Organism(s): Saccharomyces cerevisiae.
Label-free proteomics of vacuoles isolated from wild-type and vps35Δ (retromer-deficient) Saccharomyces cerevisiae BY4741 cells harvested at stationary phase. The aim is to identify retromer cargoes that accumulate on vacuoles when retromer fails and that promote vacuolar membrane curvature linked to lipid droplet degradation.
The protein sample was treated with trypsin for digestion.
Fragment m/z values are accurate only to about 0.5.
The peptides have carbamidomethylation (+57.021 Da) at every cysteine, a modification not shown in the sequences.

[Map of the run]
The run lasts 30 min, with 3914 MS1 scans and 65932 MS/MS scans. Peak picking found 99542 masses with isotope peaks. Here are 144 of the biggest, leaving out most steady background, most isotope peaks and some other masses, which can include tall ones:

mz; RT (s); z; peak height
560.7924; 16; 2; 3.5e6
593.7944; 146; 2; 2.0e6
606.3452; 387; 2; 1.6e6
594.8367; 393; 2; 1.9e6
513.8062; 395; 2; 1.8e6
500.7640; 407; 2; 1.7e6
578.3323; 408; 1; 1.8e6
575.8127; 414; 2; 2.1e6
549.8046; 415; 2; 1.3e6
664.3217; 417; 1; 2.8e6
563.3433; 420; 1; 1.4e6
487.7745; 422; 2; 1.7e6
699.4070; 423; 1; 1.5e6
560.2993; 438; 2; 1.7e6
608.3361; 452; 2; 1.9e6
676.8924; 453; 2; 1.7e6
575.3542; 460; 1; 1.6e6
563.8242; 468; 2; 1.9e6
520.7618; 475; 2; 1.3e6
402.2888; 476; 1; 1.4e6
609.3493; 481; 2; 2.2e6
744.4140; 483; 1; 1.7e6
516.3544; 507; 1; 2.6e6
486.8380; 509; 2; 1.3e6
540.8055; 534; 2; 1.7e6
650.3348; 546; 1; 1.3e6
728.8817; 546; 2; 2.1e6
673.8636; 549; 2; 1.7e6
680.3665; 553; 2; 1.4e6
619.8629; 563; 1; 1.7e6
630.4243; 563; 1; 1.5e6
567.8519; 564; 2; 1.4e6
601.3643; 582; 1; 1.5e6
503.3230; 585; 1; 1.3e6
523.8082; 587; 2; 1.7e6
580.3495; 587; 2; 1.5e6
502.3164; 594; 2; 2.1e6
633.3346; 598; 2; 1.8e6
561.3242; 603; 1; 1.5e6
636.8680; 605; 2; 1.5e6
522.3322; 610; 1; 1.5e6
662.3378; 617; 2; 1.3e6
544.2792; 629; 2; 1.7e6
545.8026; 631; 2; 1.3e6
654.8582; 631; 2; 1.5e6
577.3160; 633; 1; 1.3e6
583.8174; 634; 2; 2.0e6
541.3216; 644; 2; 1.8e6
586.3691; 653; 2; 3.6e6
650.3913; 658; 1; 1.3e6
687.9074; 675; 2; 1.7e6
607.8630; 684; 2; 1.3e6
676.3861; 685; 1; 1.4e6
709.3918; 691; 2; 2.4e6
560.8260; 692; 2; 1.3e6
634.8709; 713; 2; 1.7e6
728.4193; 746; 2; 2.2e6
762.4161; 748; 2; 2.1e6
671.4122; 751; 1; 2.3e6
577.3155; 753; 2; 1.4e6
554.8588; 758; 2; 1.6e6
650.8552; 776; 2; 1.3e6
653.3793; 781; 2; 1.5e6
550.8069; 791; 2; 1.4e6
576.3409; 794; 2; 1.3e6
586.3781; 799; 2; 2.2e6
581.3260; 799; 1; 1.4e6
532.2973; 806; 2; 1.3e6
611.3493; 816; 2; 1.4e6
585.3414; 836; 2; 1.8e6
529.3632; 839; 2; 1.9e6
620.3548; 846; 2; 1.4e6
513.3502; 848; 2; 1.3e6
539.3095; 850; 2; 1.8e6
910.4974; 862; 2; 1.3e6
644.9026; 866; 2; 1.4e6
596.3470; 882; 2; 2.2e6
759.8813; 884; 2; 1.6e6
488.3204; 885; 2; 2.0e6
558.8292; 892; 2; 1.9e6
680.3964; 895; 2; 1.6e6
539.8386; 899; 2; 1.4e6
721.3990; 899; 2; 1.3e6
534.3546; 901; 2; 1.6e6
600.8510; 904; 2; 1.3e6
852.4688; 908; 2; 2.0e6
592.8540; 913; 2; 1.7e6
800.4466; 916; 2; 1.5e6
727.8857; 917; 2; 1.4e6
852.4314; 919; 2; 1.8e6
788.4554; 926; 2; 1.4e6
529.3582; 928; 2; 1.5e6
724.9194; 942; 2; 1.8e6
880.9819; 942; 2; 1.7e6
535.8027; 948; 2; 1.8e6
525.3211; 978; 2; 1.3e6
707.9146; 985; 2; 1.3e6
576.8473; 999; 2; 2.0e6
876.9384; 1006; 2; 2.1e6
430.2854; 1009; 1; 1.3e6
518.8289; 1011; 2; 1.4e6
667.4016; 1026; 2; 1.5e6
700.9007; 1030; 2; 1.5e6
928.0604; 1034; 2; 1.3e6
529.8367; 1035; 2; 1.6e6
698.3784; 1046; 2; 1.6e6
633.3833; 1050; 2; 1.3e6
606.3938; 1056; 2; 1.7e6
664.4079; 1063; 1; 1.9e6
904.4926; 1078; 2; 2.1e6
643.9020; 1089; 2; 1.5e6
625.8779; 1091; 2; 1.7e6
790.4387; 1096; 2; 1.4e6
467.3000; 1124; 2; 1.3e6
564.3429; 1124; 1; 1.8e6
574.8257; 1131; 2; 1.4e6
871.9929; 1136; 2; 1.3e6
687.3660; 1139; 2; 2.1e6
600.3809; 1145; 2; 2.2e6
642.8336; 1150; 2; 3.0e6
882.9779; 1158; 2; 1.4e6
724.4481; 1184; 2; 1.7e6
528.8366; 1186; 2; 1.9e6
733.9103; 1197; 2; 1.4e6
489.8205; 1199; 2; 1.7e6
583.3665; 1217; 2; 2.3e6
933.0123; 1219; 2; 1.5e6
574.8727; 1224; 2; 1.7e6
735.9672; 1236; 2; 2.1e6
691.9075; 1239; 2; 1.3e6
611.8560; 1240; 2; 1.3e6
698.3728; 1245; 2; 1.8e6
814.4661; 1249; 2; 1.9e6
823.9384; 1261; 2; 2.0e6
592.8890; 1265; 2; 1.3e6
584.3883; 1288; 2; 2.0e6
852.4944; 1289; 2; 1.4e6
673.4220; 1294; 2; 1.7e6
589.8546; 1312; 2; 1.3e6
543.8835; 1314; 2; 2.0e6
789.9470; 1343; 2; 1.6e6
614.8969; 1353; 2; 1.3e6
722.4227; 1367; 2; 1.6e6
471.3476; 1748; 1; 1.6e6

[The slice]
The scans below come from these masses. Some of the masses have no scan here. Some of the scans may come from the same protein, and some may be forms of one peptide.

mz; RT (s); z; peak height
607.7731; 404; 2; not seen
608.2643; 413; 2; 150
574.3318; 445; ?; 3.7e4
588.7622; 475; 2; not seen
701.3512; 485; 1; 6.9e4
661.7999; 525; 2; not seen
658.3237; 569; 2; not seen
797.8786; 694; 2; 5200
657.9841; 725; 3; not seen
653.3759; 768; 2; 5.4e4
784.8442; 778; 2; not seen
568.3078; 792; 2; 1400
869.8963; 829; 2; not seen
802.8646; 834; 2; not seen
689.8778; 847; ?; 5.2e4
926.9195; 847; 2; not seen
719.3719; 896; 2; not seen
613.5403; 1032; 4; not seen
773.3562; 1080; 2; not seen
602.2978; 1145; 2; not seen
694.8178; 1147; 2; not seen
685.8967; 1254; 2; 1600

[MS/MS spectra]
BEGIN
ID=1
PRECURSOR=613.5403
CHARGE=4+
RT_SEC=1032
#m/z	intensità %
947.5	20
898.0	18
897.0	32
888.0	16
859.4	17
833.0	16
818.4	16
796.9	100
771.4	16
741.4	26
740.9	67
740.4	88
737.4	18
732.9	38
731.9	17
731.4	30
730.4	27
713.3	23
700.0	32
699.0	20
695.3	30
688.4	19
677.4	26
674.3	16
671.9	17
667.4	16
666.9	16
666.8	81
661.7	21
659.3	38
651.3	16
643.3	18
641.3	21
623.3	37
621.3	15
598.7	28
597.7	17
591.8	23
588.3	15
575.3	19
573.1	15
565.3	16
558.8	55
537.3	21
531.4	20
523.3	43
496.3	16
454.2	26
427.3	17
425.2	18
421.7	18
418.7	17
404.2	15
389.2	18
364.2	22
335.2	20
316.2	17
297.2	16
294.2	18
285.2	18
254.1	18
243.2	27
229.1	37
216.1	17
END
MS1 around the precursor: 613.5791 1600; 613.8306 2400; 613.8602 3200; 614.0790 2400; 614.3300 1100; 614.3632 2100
Possible sequences:
1. ELNNSTAEIFSEAHDDFVEKR	firm, 99%
From: Phospholipid-transporting ATPase DRS2 (DRS2, P39524)
Fragment matches: 243.2 is b2; 454.2 is b4-NH3; 523.3 is y8++; 531.4 is y4; 558.8 is y9++; 623.3 is y10++; 641.3 is b6-H2O; 659.3 is b6; 666.8 is y11++; 713.3 is b7-NH3; 730.4 is b7; 740.4 is y12++; 796.9 is y13++; 859.4 is b8; 897.0 is y15++; 947.5 is y16++

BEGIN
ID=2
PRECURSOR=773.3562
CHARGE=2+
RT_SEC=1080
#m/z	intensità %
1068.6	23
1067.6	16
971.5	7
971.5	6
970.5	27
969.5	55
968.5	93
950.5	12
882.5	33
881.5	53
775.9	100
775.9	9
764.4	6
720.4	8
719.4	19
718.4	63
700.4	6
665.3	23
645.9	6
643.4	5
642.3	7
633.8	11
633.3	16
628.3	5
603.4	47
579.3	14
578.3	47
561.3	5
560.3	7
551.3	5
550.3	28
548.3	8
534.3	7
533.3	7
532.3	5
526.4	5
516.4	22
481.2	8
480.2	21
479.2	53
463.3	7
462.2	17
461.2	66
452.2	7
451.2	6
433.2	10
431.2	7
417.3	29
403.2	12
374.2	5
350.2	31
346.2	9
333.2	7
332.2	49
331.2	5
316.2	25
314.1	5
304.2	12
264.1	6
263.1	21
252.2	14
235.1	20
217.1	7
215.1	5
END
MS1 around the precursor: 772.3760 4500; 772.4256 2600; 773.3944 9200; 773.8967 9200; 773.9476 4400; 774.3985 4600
Possible sequences:
1. DFSEVSYDSVLER	firm, 99%
From: Cofilin (COF1, Q03048)
Fragment matches: 235.1 is a2; 263.1 is b2; 304.2 is y2; 332.2 is b3-H2O; 350.2 is b3; 417.3 is y3; 451.2 is a4; 461.2 is b4-H2O; 462.2 is b4-H2O 13C; 479.2 is b4; 480.2 is b4 13C; 516.4 is y4; 550.3 is a5; 560.3 is b5-H2O; 578.3 is b5; 579.3 is b5 13C; 603.4 is y5; 633.3 is y11-H2O++; 642.3 is y11++; 665.3 is b6; 700.4 is y6-H2O; 718.4 is y6; 719.4 is y6 13C; 764.4 is precursor-H2O++; 881.5 is y7; 882.5 is y7 13C; 950.5 is y8-H2O; 968.5 is y8; 969.5 is y8 13C; 1067.6 is y9

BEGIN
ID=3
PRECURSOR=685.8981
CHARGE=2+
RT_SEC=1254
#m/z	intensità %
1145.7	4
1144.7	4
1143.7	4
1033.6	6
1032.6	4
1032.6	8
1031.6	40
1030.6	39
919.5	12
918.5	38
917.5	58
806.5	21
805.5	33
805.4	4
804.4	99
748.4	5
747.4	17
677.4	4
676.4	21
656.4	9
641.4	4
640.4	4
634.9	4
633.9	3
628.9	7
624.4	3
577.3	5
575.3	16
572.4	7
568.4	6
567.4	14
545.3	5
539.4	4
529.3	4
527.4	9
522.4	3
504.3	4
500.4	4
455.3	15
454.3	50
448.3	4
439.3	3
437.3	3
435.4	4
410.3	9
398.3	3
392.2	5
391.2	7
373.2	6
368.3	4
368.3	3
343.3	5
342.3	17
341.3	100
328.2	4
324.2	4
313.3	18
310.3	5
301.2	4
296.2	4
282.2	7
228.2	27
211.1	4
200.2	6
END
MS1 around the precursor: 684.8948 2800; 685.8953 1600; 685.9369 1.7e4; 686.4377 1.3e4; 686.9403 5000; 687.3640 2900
Possible sequences:
1. NLILIGATAIEDK	firm, 99%
From: Phospholipid-transporting ATPase DRS2 (DRS2, P39524)
Fragment matches: 200.2 is a2; 211.1 is b2-NH3; 228.2 is b2; 313.3 is a3; 324.2 is b3-NH3; 341.3 is b3; 373.2 is y3-H2O; 391.2 is y3; 437.3 is b4-NH3; 454.3 is b4; 455.3 is b4 13C; 504.3 is y4; 539.4 is a5; 567.4 is b5; 568.4 is b5 13C; 572.4 is y11++; 575.3 is y5; 624.4 is b6; 628.9 is y12++; 676.4 is y6; 747.4 is y7; 748.4 is y7 13C; 804.4 is y8; 805.4 is y8 13C; 917.5 is y9; 918.5 is y9 13C; 1030.6 is y10; 1143.7 is y11

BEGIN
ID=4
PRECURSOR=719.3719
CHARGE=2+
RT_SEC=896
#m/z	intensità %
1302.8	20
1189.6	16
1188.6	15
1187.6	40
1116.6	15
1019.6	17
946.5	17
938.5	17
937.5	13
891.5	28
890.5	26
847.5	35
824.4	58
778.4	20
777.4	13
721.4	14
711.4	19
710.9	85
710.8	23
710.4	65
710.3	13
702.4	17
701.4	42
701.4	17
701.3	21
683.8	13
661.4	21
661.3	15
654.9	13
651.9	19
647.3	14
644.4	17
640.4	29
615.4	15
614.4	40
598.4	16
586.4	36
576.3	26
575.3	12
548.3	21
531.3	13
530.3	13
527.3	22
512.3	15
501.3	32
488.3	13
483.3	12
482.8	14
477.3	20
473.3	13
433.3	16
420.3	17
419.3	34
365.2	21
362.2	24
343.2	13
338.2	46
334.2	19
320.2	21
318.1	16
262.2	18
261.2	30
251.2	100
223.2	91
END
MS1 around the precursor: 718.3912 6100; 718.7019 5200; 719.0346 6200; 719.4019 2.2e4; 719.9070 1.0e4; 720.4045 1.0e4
Possible sequences:
1. HLSYLYLEGTNK	firm, 99%
From: Phospholipid-transporting ATPase DRS2 (DRS2, P39524)
Fragment matches: 223.2 is a2; 251.2 is b2; 261.2 is y2; 320.2 is b3-H2O; 338.2 is b3; 362.2 is y3; 419.3 is y4; 473.3 is a4; 483.3 is b4-H2O; 501.3 is b4; 530.3 is y5-H2O; 548.3 is y5; 586.4 is a5; 614.4 is b5; 615.4 is b5 13C; 644.4 is y6-NH3; 661.4 is y6; 710.4 is precursor-H2O++; 777.4 is b6; 824.4 is y7; 890.5 is b7; 937.5 is y8; 1019.6 is b8; 1187.6 is y10; 1188.6 is y10 13C

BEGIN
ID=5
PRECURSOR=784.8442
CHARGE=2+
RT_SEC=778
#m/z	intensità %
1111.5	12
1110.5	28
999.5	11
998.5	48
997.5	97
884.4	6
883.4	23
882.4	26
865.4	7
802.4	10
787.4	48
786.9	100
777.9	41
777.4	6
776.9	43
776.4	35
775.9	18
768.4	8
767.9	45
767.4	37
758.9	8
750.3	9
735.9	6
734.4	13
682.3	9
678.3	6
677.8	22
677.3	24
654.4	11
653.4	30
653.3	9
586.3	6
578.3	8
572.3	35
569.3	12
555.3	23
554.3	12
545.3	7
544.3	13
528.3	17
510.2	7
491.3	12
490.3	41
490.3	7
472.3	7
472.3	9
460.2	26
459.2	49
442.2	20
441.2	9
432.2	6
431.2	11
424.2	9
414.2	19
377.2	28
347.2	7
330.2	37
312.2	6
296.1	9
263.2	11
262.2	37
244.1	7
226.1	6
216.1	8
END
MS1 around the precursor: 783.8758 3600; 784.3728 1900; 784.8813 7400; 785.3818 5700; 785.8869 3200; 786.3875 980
Possible sequences:
1. TNNELDDNYLDSR	firm, 99%
From: Phospholipid-transporting ATPase DRS2 (DRS2, P39524)
Fragment matches: 216.1 is b2; 244.1 is y2-H2O; 262.2 is y2; 312.2 is b3-H2O; 330.2 is b3; 377.2 is y3; 431.2 is a4; 441.2 is b4-H2O; 442.2 is b4-NH3; 459.2 is b4; 472.3 is y4-H2O; 490.3 is y4; 491.3 is y4 13C; 544.3 is a5; 554.3 is b5-H2O; 555.3 is b5-NH3; 572.3 is b5; 653.4 is y5; 654.4 is y5 13C; 677.3 is y11++; 734.4 is y12++; 750.3 is y6-NH3; 767.4 is y6; 775.9 is precursor-H2O++; 802.4 is b7; 865.4 is y7-NH3; 882.4 is y7; 997.5 is y8; 998.5 is y8 13C; 1110.5 is y9; 1111.5 is y9 13C

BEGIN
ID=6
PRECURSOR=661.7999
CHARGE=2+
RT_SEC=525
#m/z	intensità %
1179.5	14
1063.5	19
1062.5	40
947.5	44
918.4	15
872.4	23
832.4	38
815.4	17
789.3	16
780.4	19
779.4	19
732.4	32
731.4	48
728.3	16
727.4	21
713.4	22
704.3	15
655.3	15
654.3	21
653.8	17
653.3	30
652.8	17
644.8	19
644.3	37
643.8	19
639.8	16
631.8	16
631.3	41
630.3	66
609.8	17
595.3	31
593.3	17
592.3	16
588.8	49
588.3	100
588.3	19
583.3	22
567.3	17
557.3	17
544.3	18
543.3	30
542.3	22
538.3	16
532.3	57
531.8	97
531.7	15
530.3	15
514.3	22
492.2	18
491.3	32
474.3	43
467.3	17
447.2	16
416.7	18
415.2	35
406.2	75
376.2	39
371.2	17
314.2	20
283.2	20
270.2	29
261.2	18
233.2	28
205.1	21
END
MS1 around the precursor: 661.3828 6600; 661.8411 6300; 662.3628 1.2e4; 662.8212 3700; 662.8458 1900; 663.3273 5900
Possible sequences:
1. FLDDTTSHSGSR	firm, 99%
From: Phospholipid-transporting ATPase DRS2 (DRS2, P39524)
Fragment matches: 233.2 is a2; 261.2 is b2; 376.2 is b3; 406.2 is y4; 416.7 is y8++; 474.3 is y9++; 491.3 is b4; 531.8 is y10++; 543.3 is y5; 588.3 is y11++; 592.3 is b5; 630.3 is y6; 652.8 is precursor-H2O++; 713.4 is y7-H2O; 731.4 is y7; 780.4 is b7; 815.4 is y8-NH3; 832.4 is y8; 947.5 is y9; 1062.5 is y10; 1063.5 is y10 13C

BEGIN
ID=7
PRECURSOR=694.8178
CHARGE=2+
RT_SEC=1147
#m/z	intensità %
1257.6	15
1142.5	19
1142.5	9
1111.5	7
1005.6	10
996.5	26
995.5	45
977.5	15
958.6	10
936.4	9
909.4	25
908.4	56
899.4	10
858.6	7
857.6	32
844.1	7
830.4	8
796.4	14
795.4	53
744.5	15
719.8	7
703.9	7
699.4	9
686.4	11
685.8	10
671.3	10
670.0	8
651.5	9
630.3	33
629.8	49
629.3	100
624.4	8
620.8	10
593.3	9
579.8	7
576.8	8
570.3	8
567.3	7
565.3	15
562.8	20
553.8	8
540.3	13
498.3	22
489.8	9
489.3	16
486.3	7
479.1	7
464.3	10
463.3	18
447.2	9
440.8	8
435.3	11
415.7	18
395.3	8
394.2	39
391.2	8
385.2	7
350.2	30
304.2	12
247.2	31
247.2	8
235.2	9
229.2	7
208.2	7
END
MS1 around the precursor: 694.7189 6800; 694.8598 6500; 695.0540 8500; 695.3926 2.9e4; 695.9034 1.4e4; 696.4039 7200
Possible sequences:
1. FSSSRDDISFDI	firm, 99%
From: Phospholipid-transporting ATPase DRS2 (DRS2, P39524)
Fragment matches: 229.2 is y2-H2O; 235.2 is b2; 247.2 is y2; 304.2 is b3-H2O; 391.2 is b4-H2O; 394.2 is y3; 395.3 is y3 13C; 463.3 is y4-H2O; 498.3 is b9++; 565.3 is b5; 629.3 is b11++; 685.8 is precursor-H2O++; 795.4 is b7; 796.4 is b7 13C; 908.4 is b8; 909.4 is b8 13C; 977.5 is b9-H2O; 995.5 is b9; 996.5 is b9 13C; 1142.5 is b10; 1257.6 is b11

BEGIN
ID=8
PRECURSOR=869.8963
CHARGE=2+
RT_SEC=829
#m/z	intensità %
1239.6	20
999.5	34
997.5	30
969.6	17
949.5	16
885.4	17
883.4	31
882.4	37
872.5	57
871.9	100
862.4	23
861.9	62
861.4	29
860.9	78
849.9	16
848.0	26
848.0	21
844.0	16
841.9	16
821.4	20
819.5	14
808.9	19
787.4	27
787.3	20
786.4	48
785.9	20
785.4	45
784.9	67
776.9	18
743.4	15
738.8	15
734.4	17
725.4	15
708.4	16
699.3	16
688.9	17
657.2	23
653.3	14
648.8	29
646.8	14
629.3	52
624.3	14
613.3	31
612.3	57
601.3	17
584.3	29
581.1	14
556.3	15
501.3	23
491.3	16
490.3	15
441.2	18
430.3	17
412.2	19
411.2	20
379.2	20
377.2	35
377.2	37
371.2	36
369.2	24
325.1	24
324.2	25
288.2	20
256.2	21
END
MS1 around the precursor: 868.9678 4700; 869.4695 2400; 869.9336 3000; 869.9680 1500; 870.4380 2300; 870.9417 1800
Against scan 5, the neutral mass is about 170.10 Da heavier. Recurring here: scan 5's y3, y4, y5, y7, y8 and y12++. Moved by the same mass: scan 5's b4 to 629.3 (b6 here).
Possible sequences:
1. AVTNNELDDNYLDSR	firm, 99%
From: Phospholipid-transporting ATPase DRS2 (DRS2, P39524)
Fragment matches: 369.2 is b4-NH3; 377.2 is y3; 490.3 is y4; 601.3 is a6; 612.3 is b6-NH3; 613.3 is b6-NH3 13C; 629.3 is b6; 653.3 is y5; 725.4 is b7-NH3; 734.4 is y12++; 784.9 is y13++; 860.9 is precursor-H2O++; 882.4 is y7; 997.5 is y8; 1239.6 is y10

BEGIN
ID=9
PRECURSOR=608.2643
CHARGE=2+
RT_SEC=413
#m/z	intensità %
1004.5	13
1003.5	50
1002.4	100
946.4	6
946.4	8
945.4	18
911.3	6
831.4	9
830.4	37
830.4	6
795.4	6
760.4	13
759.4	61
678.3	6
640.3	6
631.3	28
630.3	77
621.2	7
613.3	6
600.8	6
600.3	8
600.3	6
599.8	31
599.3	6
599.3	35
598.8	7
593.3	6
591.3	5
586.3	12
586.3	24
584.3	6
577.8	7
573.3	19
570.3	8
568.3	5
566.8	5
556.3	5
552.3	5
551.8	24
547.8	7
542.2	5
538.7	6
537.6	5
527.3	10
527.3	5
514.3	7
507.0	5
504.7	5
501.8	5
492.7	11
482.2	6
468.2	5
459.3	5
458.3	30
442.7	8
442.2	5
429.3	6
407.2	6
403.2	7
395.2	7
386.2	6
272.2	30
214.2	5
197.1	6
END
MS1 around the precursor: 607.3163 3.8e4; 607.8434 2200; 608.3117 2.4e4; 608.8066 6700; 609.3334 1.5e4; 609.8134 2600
Possible sequences:
1. NVGDAEGN[Deamidated]GEPR	good, 95%
From: Phospholipid-transporting ATPase DRS2 (DRS2, P39524)
Fragment matches: 197.1 is b2-NH3; 214.2 is b2; 272.2 is y2; 386.2 is b4; 429.3 is a5; 458.3 is y4; 459.3 is y4 13C; 492.7 is y10-H2O++; 501.8 is y10++; 556.3 is y5-NH3; 568.3 is b6-H2O; 573.3 is y5; 586.3 is b6; 599.3 is precursor-H2O++; 613.3 is y6-NH3; 630.3 is y6; 631.3 is y6 13C; 759.4 is y7; 760.4 is y7 13C; 830.4 is y8; 831.4 is y8 13C; 945.4 is y9; 946.4 is y9 13C; 1002.4 is y10; 1003.5 is y10 13C

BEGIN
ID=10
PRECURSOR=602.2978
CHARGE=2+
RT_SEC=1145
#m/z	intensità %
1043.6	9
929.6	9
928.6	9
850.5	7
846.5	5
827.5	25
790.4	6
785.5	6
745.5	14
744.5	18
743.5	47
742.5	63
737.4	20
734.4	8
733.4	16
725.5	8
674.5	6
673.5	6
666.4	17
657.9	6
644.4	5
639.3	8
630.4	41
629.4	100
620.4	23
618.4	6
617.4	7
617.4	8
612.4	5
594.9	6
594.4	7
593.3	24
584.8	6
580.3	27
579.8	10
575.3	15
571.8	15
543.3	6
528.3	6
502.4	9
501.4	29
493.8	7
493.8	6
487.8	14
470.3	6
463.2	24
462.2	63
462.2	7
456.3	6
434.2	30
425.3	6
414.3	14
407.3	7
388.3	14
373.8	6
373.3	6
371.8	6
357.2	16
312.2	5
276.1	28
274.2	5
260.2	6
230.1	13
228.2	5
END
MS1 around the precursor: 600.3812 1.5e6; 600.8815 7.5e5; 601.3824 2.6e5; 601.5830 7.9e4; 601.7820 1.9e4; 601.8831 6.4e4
Possible sequences:
1. CDWLQINVR	firm, 99%
From: ER-derived vesicles protein ERV41 (ERV41, Q04651)
Fragment matches: 274.2 is y2; 276.1 is b2; 371.8 is y6++; 388.3 is y3; 434.2 is a3; 462.2 is b3; 463.2 is b3 13C; 501.4 is y4; 502.4 is y4 13C; 575.3 is b4; 593.3 is precursor-H2O++; 612.4 is y5-NH3; 629.4 is y5; 630.4 is y5 13C; 725.5 is y6-NH3; 742.5 is y6; 928.6 is y7; 1043.6 is y8

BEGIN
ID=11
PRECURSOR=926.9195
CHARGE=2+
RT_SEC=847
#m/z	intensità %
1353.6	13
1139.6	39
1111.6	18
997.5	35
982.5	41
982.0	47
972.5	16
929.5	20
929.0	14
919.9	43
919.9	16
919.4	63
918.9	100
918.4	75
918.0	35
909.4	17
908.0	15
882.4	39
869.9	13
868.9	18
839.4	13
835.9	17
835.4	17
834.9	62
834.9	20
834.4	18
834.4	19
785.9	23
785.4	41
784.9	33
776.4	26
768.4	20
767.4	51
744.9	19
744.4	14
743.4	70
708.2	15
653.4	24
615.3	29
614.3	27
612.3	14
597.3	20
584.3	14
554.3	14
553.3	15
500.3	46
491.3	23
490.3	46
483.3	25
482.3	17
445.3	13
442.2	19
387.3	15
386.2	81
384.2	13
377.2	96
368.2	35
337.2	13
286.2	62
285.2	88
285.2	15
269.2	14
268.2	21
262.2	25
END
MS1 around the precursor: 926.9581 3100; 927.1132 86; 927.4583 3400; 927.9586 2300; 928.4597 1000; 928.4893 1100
Compared with scan 8, the neutral mass is about 114.05 Da heavier. Shared peaks include scan 8's y3, y4, y5, y7, y8 and y13++. Shifted by that mass: scan 8's b6 to 743.4 (b7 here), y10 to 1353.6 (y11 here).
Possible sequences:
1. NAVTNNELDDNYLDSR	firm, 99%
From: Phospholipid-transporting ATPase DRS2 (DRS2, P39524)
Fragment matches: 262.2 is y2; 268.2 is b3-NH3; 285.2 is b3; 368.2 is b4-H2O; 377.2 is y3; 386.2 is b4; 387.3 is b4 13C; 482.3 is b5-H2O; 483.3 is b5-NH3; 490.3 is y4; 500.3 is b5; 597.3 is b6-NH3; 614.3 is b6; 653.4 is y5; 743.4 is b7; 744.4 is b7 13C; 767.4 is y6; 768.4 is y6 13C; 784.9 is y13++; 834.4 is y14++; 839.4 is b8-NH3; 882.4 is y7; 918.0 is precursor-H2O++; 997.5 is y8; 1353.6 is y11

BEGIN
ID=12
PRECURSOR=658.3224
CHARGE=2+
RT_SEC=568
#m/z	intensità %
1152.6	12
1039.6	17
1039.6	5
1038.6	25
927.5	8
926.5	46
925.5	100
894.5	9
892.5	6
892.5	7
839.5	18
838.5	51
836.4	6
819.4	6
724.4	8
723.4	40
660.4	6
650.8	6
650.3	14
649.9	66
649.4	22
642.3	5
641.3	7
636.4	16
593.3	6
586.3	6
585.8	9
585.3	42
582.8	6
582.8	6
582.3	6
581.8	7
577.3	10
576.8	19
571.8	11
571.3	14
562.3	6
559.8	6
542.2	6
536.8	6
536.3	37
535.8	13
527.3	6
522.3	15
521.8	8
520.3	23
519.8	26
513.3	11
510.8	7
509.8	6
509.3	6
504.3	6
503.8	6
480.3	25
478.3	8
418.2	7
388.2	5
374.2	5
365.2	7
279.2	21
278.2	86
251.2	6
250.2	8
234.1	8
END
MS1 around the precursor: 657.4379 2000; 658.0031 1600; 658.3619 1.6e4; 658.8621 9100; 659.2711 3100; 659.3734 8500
Possible sequences:
1. YNISDSRPHVQ	firm, 99%
From: Phospholipid-transporting ATPase DRS2 (DRS2, P39524)
Fragment matches: 250.2 is a2; 278.2 is b2; 365.2 is y3-H2O; 374.2 is b3-NH3; 478.3 is b4; 480.3 is y4; 519.8 is y9++; 535.8 is b9++; 585.3 is b10++; 593.3 is b5; 636.4 is y5; 649.4 is precursor-H2O++; 723.4 is y6; 724.4 is y6 13C; 819.4 is b7-NH3; 836.4 is b7; 838.5 is y7; 839.5 is y7 13C; 925.5 is y8; 926.5 is y8 13C; 1038.6 is y9; 1039.6 is y9 13C; 1152.6 is y10

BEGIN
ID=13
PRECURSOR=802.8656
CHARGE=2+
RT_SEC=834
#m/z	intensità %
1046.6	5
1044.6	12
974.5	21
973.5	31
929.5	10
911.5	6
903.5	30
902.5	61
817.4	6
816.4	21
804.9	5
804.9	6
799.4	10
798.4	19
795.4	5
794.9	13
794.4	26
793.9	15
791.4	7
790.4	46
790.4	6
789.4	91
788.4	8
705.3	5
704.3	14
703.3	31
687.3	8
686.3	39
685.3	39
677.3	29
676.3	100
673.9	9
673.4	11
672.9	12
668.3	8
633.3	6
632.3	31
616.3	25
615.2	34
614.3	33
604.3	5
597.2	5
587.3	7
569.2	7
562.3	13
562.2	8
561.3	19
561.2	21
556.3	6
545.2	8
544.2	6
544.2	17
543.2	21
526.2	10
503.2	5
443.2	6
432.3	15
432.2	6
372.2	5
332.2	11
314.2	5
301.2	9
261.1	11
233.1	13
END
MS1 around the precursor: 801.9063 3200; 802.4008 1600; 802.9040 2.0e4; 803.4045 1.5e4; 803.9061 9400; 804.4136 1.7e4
Possible sequences:
1. EGEYHSLLDANNSR	good, 90%
From: Ethionine resistance-conferring protein 1 (ERC1, P38767)
Fragment matches: 543.2 is y5-H2O; 561.2 is y5; 615.2 is b11++; 616.3 is b5; 676.3 is y6; 677.3 is y6 13C; 685.3 is b6-H2O; 703.3 is b6; 704.3 is b6 13C; 788.4 is a7; 789.4 is y7; 790.4 is y7 13C; 793.9 is precursor-H2O++; 798.4 is b7-H2O; 799.4 is b7-H2O 13C; 816.4 is b7; 817.4 is b7 13C; 902.5 is y8; 903.5 is y8 13C; 911.5 is b8-H2O; 929.5 is b8; 1044.6 is b9

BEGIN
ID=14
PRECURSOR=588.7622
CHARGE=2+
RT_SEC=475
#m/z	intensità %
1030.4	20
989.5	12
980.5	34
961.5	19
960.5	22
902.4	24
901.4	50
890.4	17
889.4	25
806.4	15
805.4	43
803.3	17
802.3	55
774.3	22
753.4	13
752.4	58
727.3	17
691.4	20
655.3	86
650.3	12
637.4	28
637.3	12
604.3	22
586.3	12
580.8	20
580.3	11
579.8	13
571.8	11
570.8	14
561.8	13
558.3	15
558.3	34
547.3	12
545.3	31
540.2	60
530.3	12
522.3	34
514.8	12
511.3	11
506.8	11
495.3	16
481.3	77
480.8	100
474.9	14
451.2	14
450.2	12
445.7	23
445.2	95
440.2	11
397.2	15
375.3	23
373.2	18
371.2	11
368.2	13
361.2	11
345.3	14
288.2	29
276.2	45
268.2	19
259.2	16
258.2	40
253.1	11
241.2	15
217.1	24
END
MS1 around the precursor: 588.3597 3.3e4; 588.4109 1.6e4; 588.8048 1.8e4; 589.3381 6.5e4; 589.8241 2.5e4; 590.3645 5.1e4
Possible sequences:
1. SEAHDDFVEK	firm, 99%
From: Phospholipid-transporting ATPase DRS2 (DRS2, P39524)
Fragment matches: 217.1 is b2; 258.2 is y2-H2O; 276.2 is y2; 288.2 is b3; 375.3 is y3; 397.2 is a4; 445.2 is y7++; 480.8 is y8++; 522.3 is y4; 540.2 is b5; 545.3 is y9++; 579.8 is precursor-H2O++; 637.4 is y5; 655.3 is b6; 752.4 is y6; 753.4 is y6 13C; 802.3 is b7; 803.3 is b7 13C; 889.4 is y7; 890.4 is y7 13C; 901.4 is b8; 902.4 is b8 13C; 960.5 is y8; 1030.4 is b9

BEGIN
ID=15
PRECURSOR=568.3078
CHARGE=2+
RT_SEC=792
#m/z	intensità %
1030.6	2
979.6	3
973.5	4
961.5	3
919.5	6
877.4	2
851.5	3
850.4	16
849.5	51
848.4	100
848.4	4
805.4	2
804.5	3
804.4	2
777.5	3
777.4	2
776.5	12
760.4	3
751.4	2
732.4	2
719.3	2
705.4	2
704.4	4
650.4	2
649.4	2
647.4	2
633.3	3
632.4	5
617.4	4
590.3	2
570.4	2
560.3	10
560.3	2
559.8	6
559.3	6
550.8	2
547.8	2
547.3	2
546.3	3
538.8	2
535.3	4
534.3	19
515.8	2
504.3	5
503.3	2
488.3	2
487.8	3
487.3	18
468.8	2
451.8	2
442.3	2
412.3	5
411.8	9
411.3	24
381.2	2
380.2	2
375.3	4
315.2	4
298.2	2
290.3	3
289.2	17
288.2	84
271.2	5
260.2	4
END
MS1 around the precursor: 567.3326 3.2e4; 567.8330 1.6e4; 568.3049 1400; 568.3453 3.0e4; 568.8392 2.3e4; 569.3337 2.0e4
Possible sequences:
1. SEAAQFTLLR	firm, 99%
From: Uncharacterized protein YBR184W (YBR184W, P38299)
Fragment matches: 260.2 is a3; 271.2 is y2-NH3; 288.2 is y2; 487.3 is b5; 559.3 is precursor-H2O++; 632.4 is y5-NH3; 633.3 is y5-NH3 13C; 760.4 is y6-NH3; 848.4 is y7 or b8; 919.5 is y8; 961.5 is b9; 1030.6 is y9-H2O

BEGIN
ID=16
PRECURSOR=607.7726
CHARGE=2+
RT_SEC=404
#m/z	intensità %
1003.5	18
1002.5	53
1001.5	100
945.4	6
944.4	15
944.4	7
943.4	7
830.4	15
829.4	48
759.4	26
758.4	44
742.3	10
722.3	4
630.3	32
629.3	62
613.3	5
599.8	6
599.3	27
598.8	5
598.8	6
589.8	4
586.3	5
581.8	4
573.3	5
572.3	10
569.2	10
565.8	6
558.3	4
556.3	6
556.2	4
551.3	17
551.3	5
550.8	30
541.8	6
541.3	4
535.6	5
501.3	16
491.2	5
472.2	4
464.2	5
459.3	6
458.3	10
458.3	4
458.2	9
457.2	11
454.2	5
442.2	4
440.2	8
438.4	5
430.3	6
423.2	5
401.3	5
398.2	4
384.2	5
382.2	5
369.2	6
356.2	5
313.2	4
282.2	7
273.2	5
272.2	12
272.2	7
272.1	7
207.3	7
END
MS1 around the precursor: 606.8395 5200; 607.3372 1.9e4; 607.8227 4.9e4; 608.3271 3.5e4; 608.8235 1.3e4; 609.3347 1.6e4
Relative to scan 9, the neutral mass is about 0.98 Da lighter. Shared peaks include scan 9's b6, y2, y4 and y10++.
Possible sequences:
1. NVGDAEGNGEPR	firm, 99%
From: Phospholipid-transporting ATPase DRS2 (DRS2, P39524)
Fragment matches: 272.2 is y2; 369.2 is b4-NH3; 401.3 is y3; 457.2 is b5; 458.3 is y4; 501.3 is y10++; 550.8 is y11++; 558.3 is a6; 569.2 is b6-NH3; 572.3 is y5; 573.3 is y5 13C; 586.3 is b6; 598.8 is precursor-H2O++; 629.3 is y6; 630.3 is y6 13C; 758.4 is y7; 759.4 is y7 13C; 829.4 is y8; 830.4 is y8 13C; 943.4 is b10; 944.4 is y9; 945.4 is y9 13C; 1001.5 is y10; 1002.5 is y10 13C

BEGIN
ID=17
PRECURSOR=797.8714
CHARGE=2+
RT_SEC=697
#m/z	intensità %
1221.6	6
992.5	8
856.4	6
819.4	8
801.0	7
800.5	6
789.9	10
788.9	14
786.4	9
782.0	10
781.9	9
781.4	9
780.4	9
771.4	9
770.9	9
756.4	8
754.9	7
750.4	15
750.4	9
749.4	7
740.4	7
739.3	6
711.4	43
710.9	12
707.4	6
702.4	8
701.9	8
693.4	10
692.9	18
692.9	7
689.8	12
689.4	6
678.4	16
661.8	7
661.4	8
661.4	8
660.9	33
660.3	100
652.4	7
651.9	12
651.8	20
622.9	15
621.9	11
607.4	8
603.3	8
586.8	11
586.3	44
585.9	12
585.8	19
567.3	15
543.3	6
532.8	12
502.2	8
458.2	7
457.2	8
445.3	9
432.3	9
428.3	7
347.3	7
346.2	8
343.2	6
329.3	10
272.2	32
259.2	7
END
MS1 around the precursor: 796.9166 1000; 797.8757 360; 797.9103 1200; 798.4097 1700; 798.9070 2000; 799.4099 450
Possible sequences:
1. SSTPETENAFSATPR	firm, 99%
From: Negative regulator of sporulation MDS3 (MDS3, P53094)
Fragment matches: 272.2 is y2; 432.3 is y8++; 502.2 is b5; 603.3 is b6; 660.3 is y12++; 678.4 is y6; 710.9 is y13++; 749.4 is y7; 788.9 is precursor-H2O++; 992.5 is y9

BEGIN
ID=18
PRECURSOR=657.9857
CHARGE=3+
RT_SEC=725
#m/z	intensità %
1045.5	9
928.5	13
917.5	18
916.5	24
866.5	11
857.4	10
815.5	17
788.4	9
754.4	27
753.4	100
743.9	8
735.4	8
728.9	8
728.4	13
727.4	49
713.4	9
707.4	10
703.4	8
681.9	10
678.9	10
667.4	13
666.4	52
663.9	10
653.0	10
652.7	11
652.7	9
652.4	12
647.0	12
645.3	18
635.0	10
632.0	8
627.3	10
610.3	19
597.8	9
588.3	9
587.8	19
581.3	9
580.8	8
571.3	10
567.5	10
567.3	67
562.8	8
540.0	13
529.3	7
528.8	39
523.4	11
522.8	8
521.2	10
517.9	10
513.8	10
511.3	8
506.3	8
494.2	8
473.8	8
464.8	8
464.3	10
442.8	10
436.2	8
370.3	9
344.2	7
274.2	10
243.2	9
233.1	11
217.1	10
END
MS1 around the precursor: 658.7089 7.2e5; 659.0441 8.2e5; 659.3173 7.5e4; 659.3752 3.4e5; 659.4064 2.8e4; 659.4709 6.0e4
Possible sequences:
1. KLGAEVDTNQYSVNDYR	good, 90%
From: ER-derived vesicles protein ERV41 (ERV41, Q04651)
Fragment matches: 370.3 is b4; 436.2 is y3-NH3; 464.8 is b9++; 522.8 is y8++; 528.8 is b10++; 567.3 is y4; 610.3 is b11++; 652.4 is precursor-H2O+++; 666.4 is y5; 667.4 is y5 13C; 703.4 is b13++; 713.4 is b7; 735.4 is y6-H2O; 753.4 is y6; 754.4 is y6 13C; 916.5 is y7; 917.5 is y7 13C; 928.5 is b9

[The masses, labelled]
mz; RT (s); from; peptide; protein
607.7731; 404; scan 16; NVGDAEGNGEPR; DRS2
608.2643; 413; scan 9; NVGDAEGN[Deamidated]GEPR; DRS2
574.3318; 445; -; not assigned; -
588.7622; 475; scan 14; SEAHDDFVEK; DRS2
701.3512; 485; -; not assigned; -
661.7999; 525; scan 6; FLDDTTSHSGSR; DRS2
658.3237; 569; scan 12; YNISDSRPHVQ; DRS2
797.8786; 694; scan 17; SSTPETENAFSATPR; MDS3
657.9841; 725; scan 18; KLGAEVDTNQYSVNDYR; ERV41
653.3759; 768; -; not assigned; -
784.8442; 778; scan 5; TNNELDDNYLDSR; DRS2
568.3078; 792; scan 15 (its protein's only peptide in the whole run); SEAAQFTLLR; YBR184W (rests on one peptide)
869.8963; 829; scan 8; AVTNNELDDNYLDSR; DRS2
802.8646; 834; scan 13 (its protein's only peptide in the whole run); EGEYHSLLDANNSR; ERC1 (rests on one peptide)
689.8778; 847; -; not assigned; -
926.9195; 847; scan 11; NAVTNNELDDNYLDSR; DRS2
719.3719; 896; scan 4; HLSYLYLEGTNK; DRS2
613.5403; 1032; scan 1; ELNNSTAEIFSEAHDDFVEKR; DRS2
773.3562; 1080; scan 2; DFSEVSYDSVLER; COF1
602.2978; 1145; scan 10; CDWLQINVR; ERV41
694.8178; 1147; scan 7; FSSSRDDISFDI; DRS2
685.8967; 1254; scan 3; NLILIGATAIEDK; DRS2

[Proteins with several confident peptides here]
- Scans 1, 3, 4, 5, 6, 7, 8, 9, 11, 12, 14 and 16: 11 peptides of Phospholipid-transporting ATPase DRS2 (DRS2, P39524). These scans cover residues 24-35, 140-155, 172-183, 278-298, 476-487, 800-812, 1244-1254 and 1344-1355 of its 1355 residues.
- Scans 10 and 18: 2 peptides of ER-derived vesicles protein ERV41 (ERV41, Q04651). These scans cover residues 77-85 and 247-263 of its 352 residues.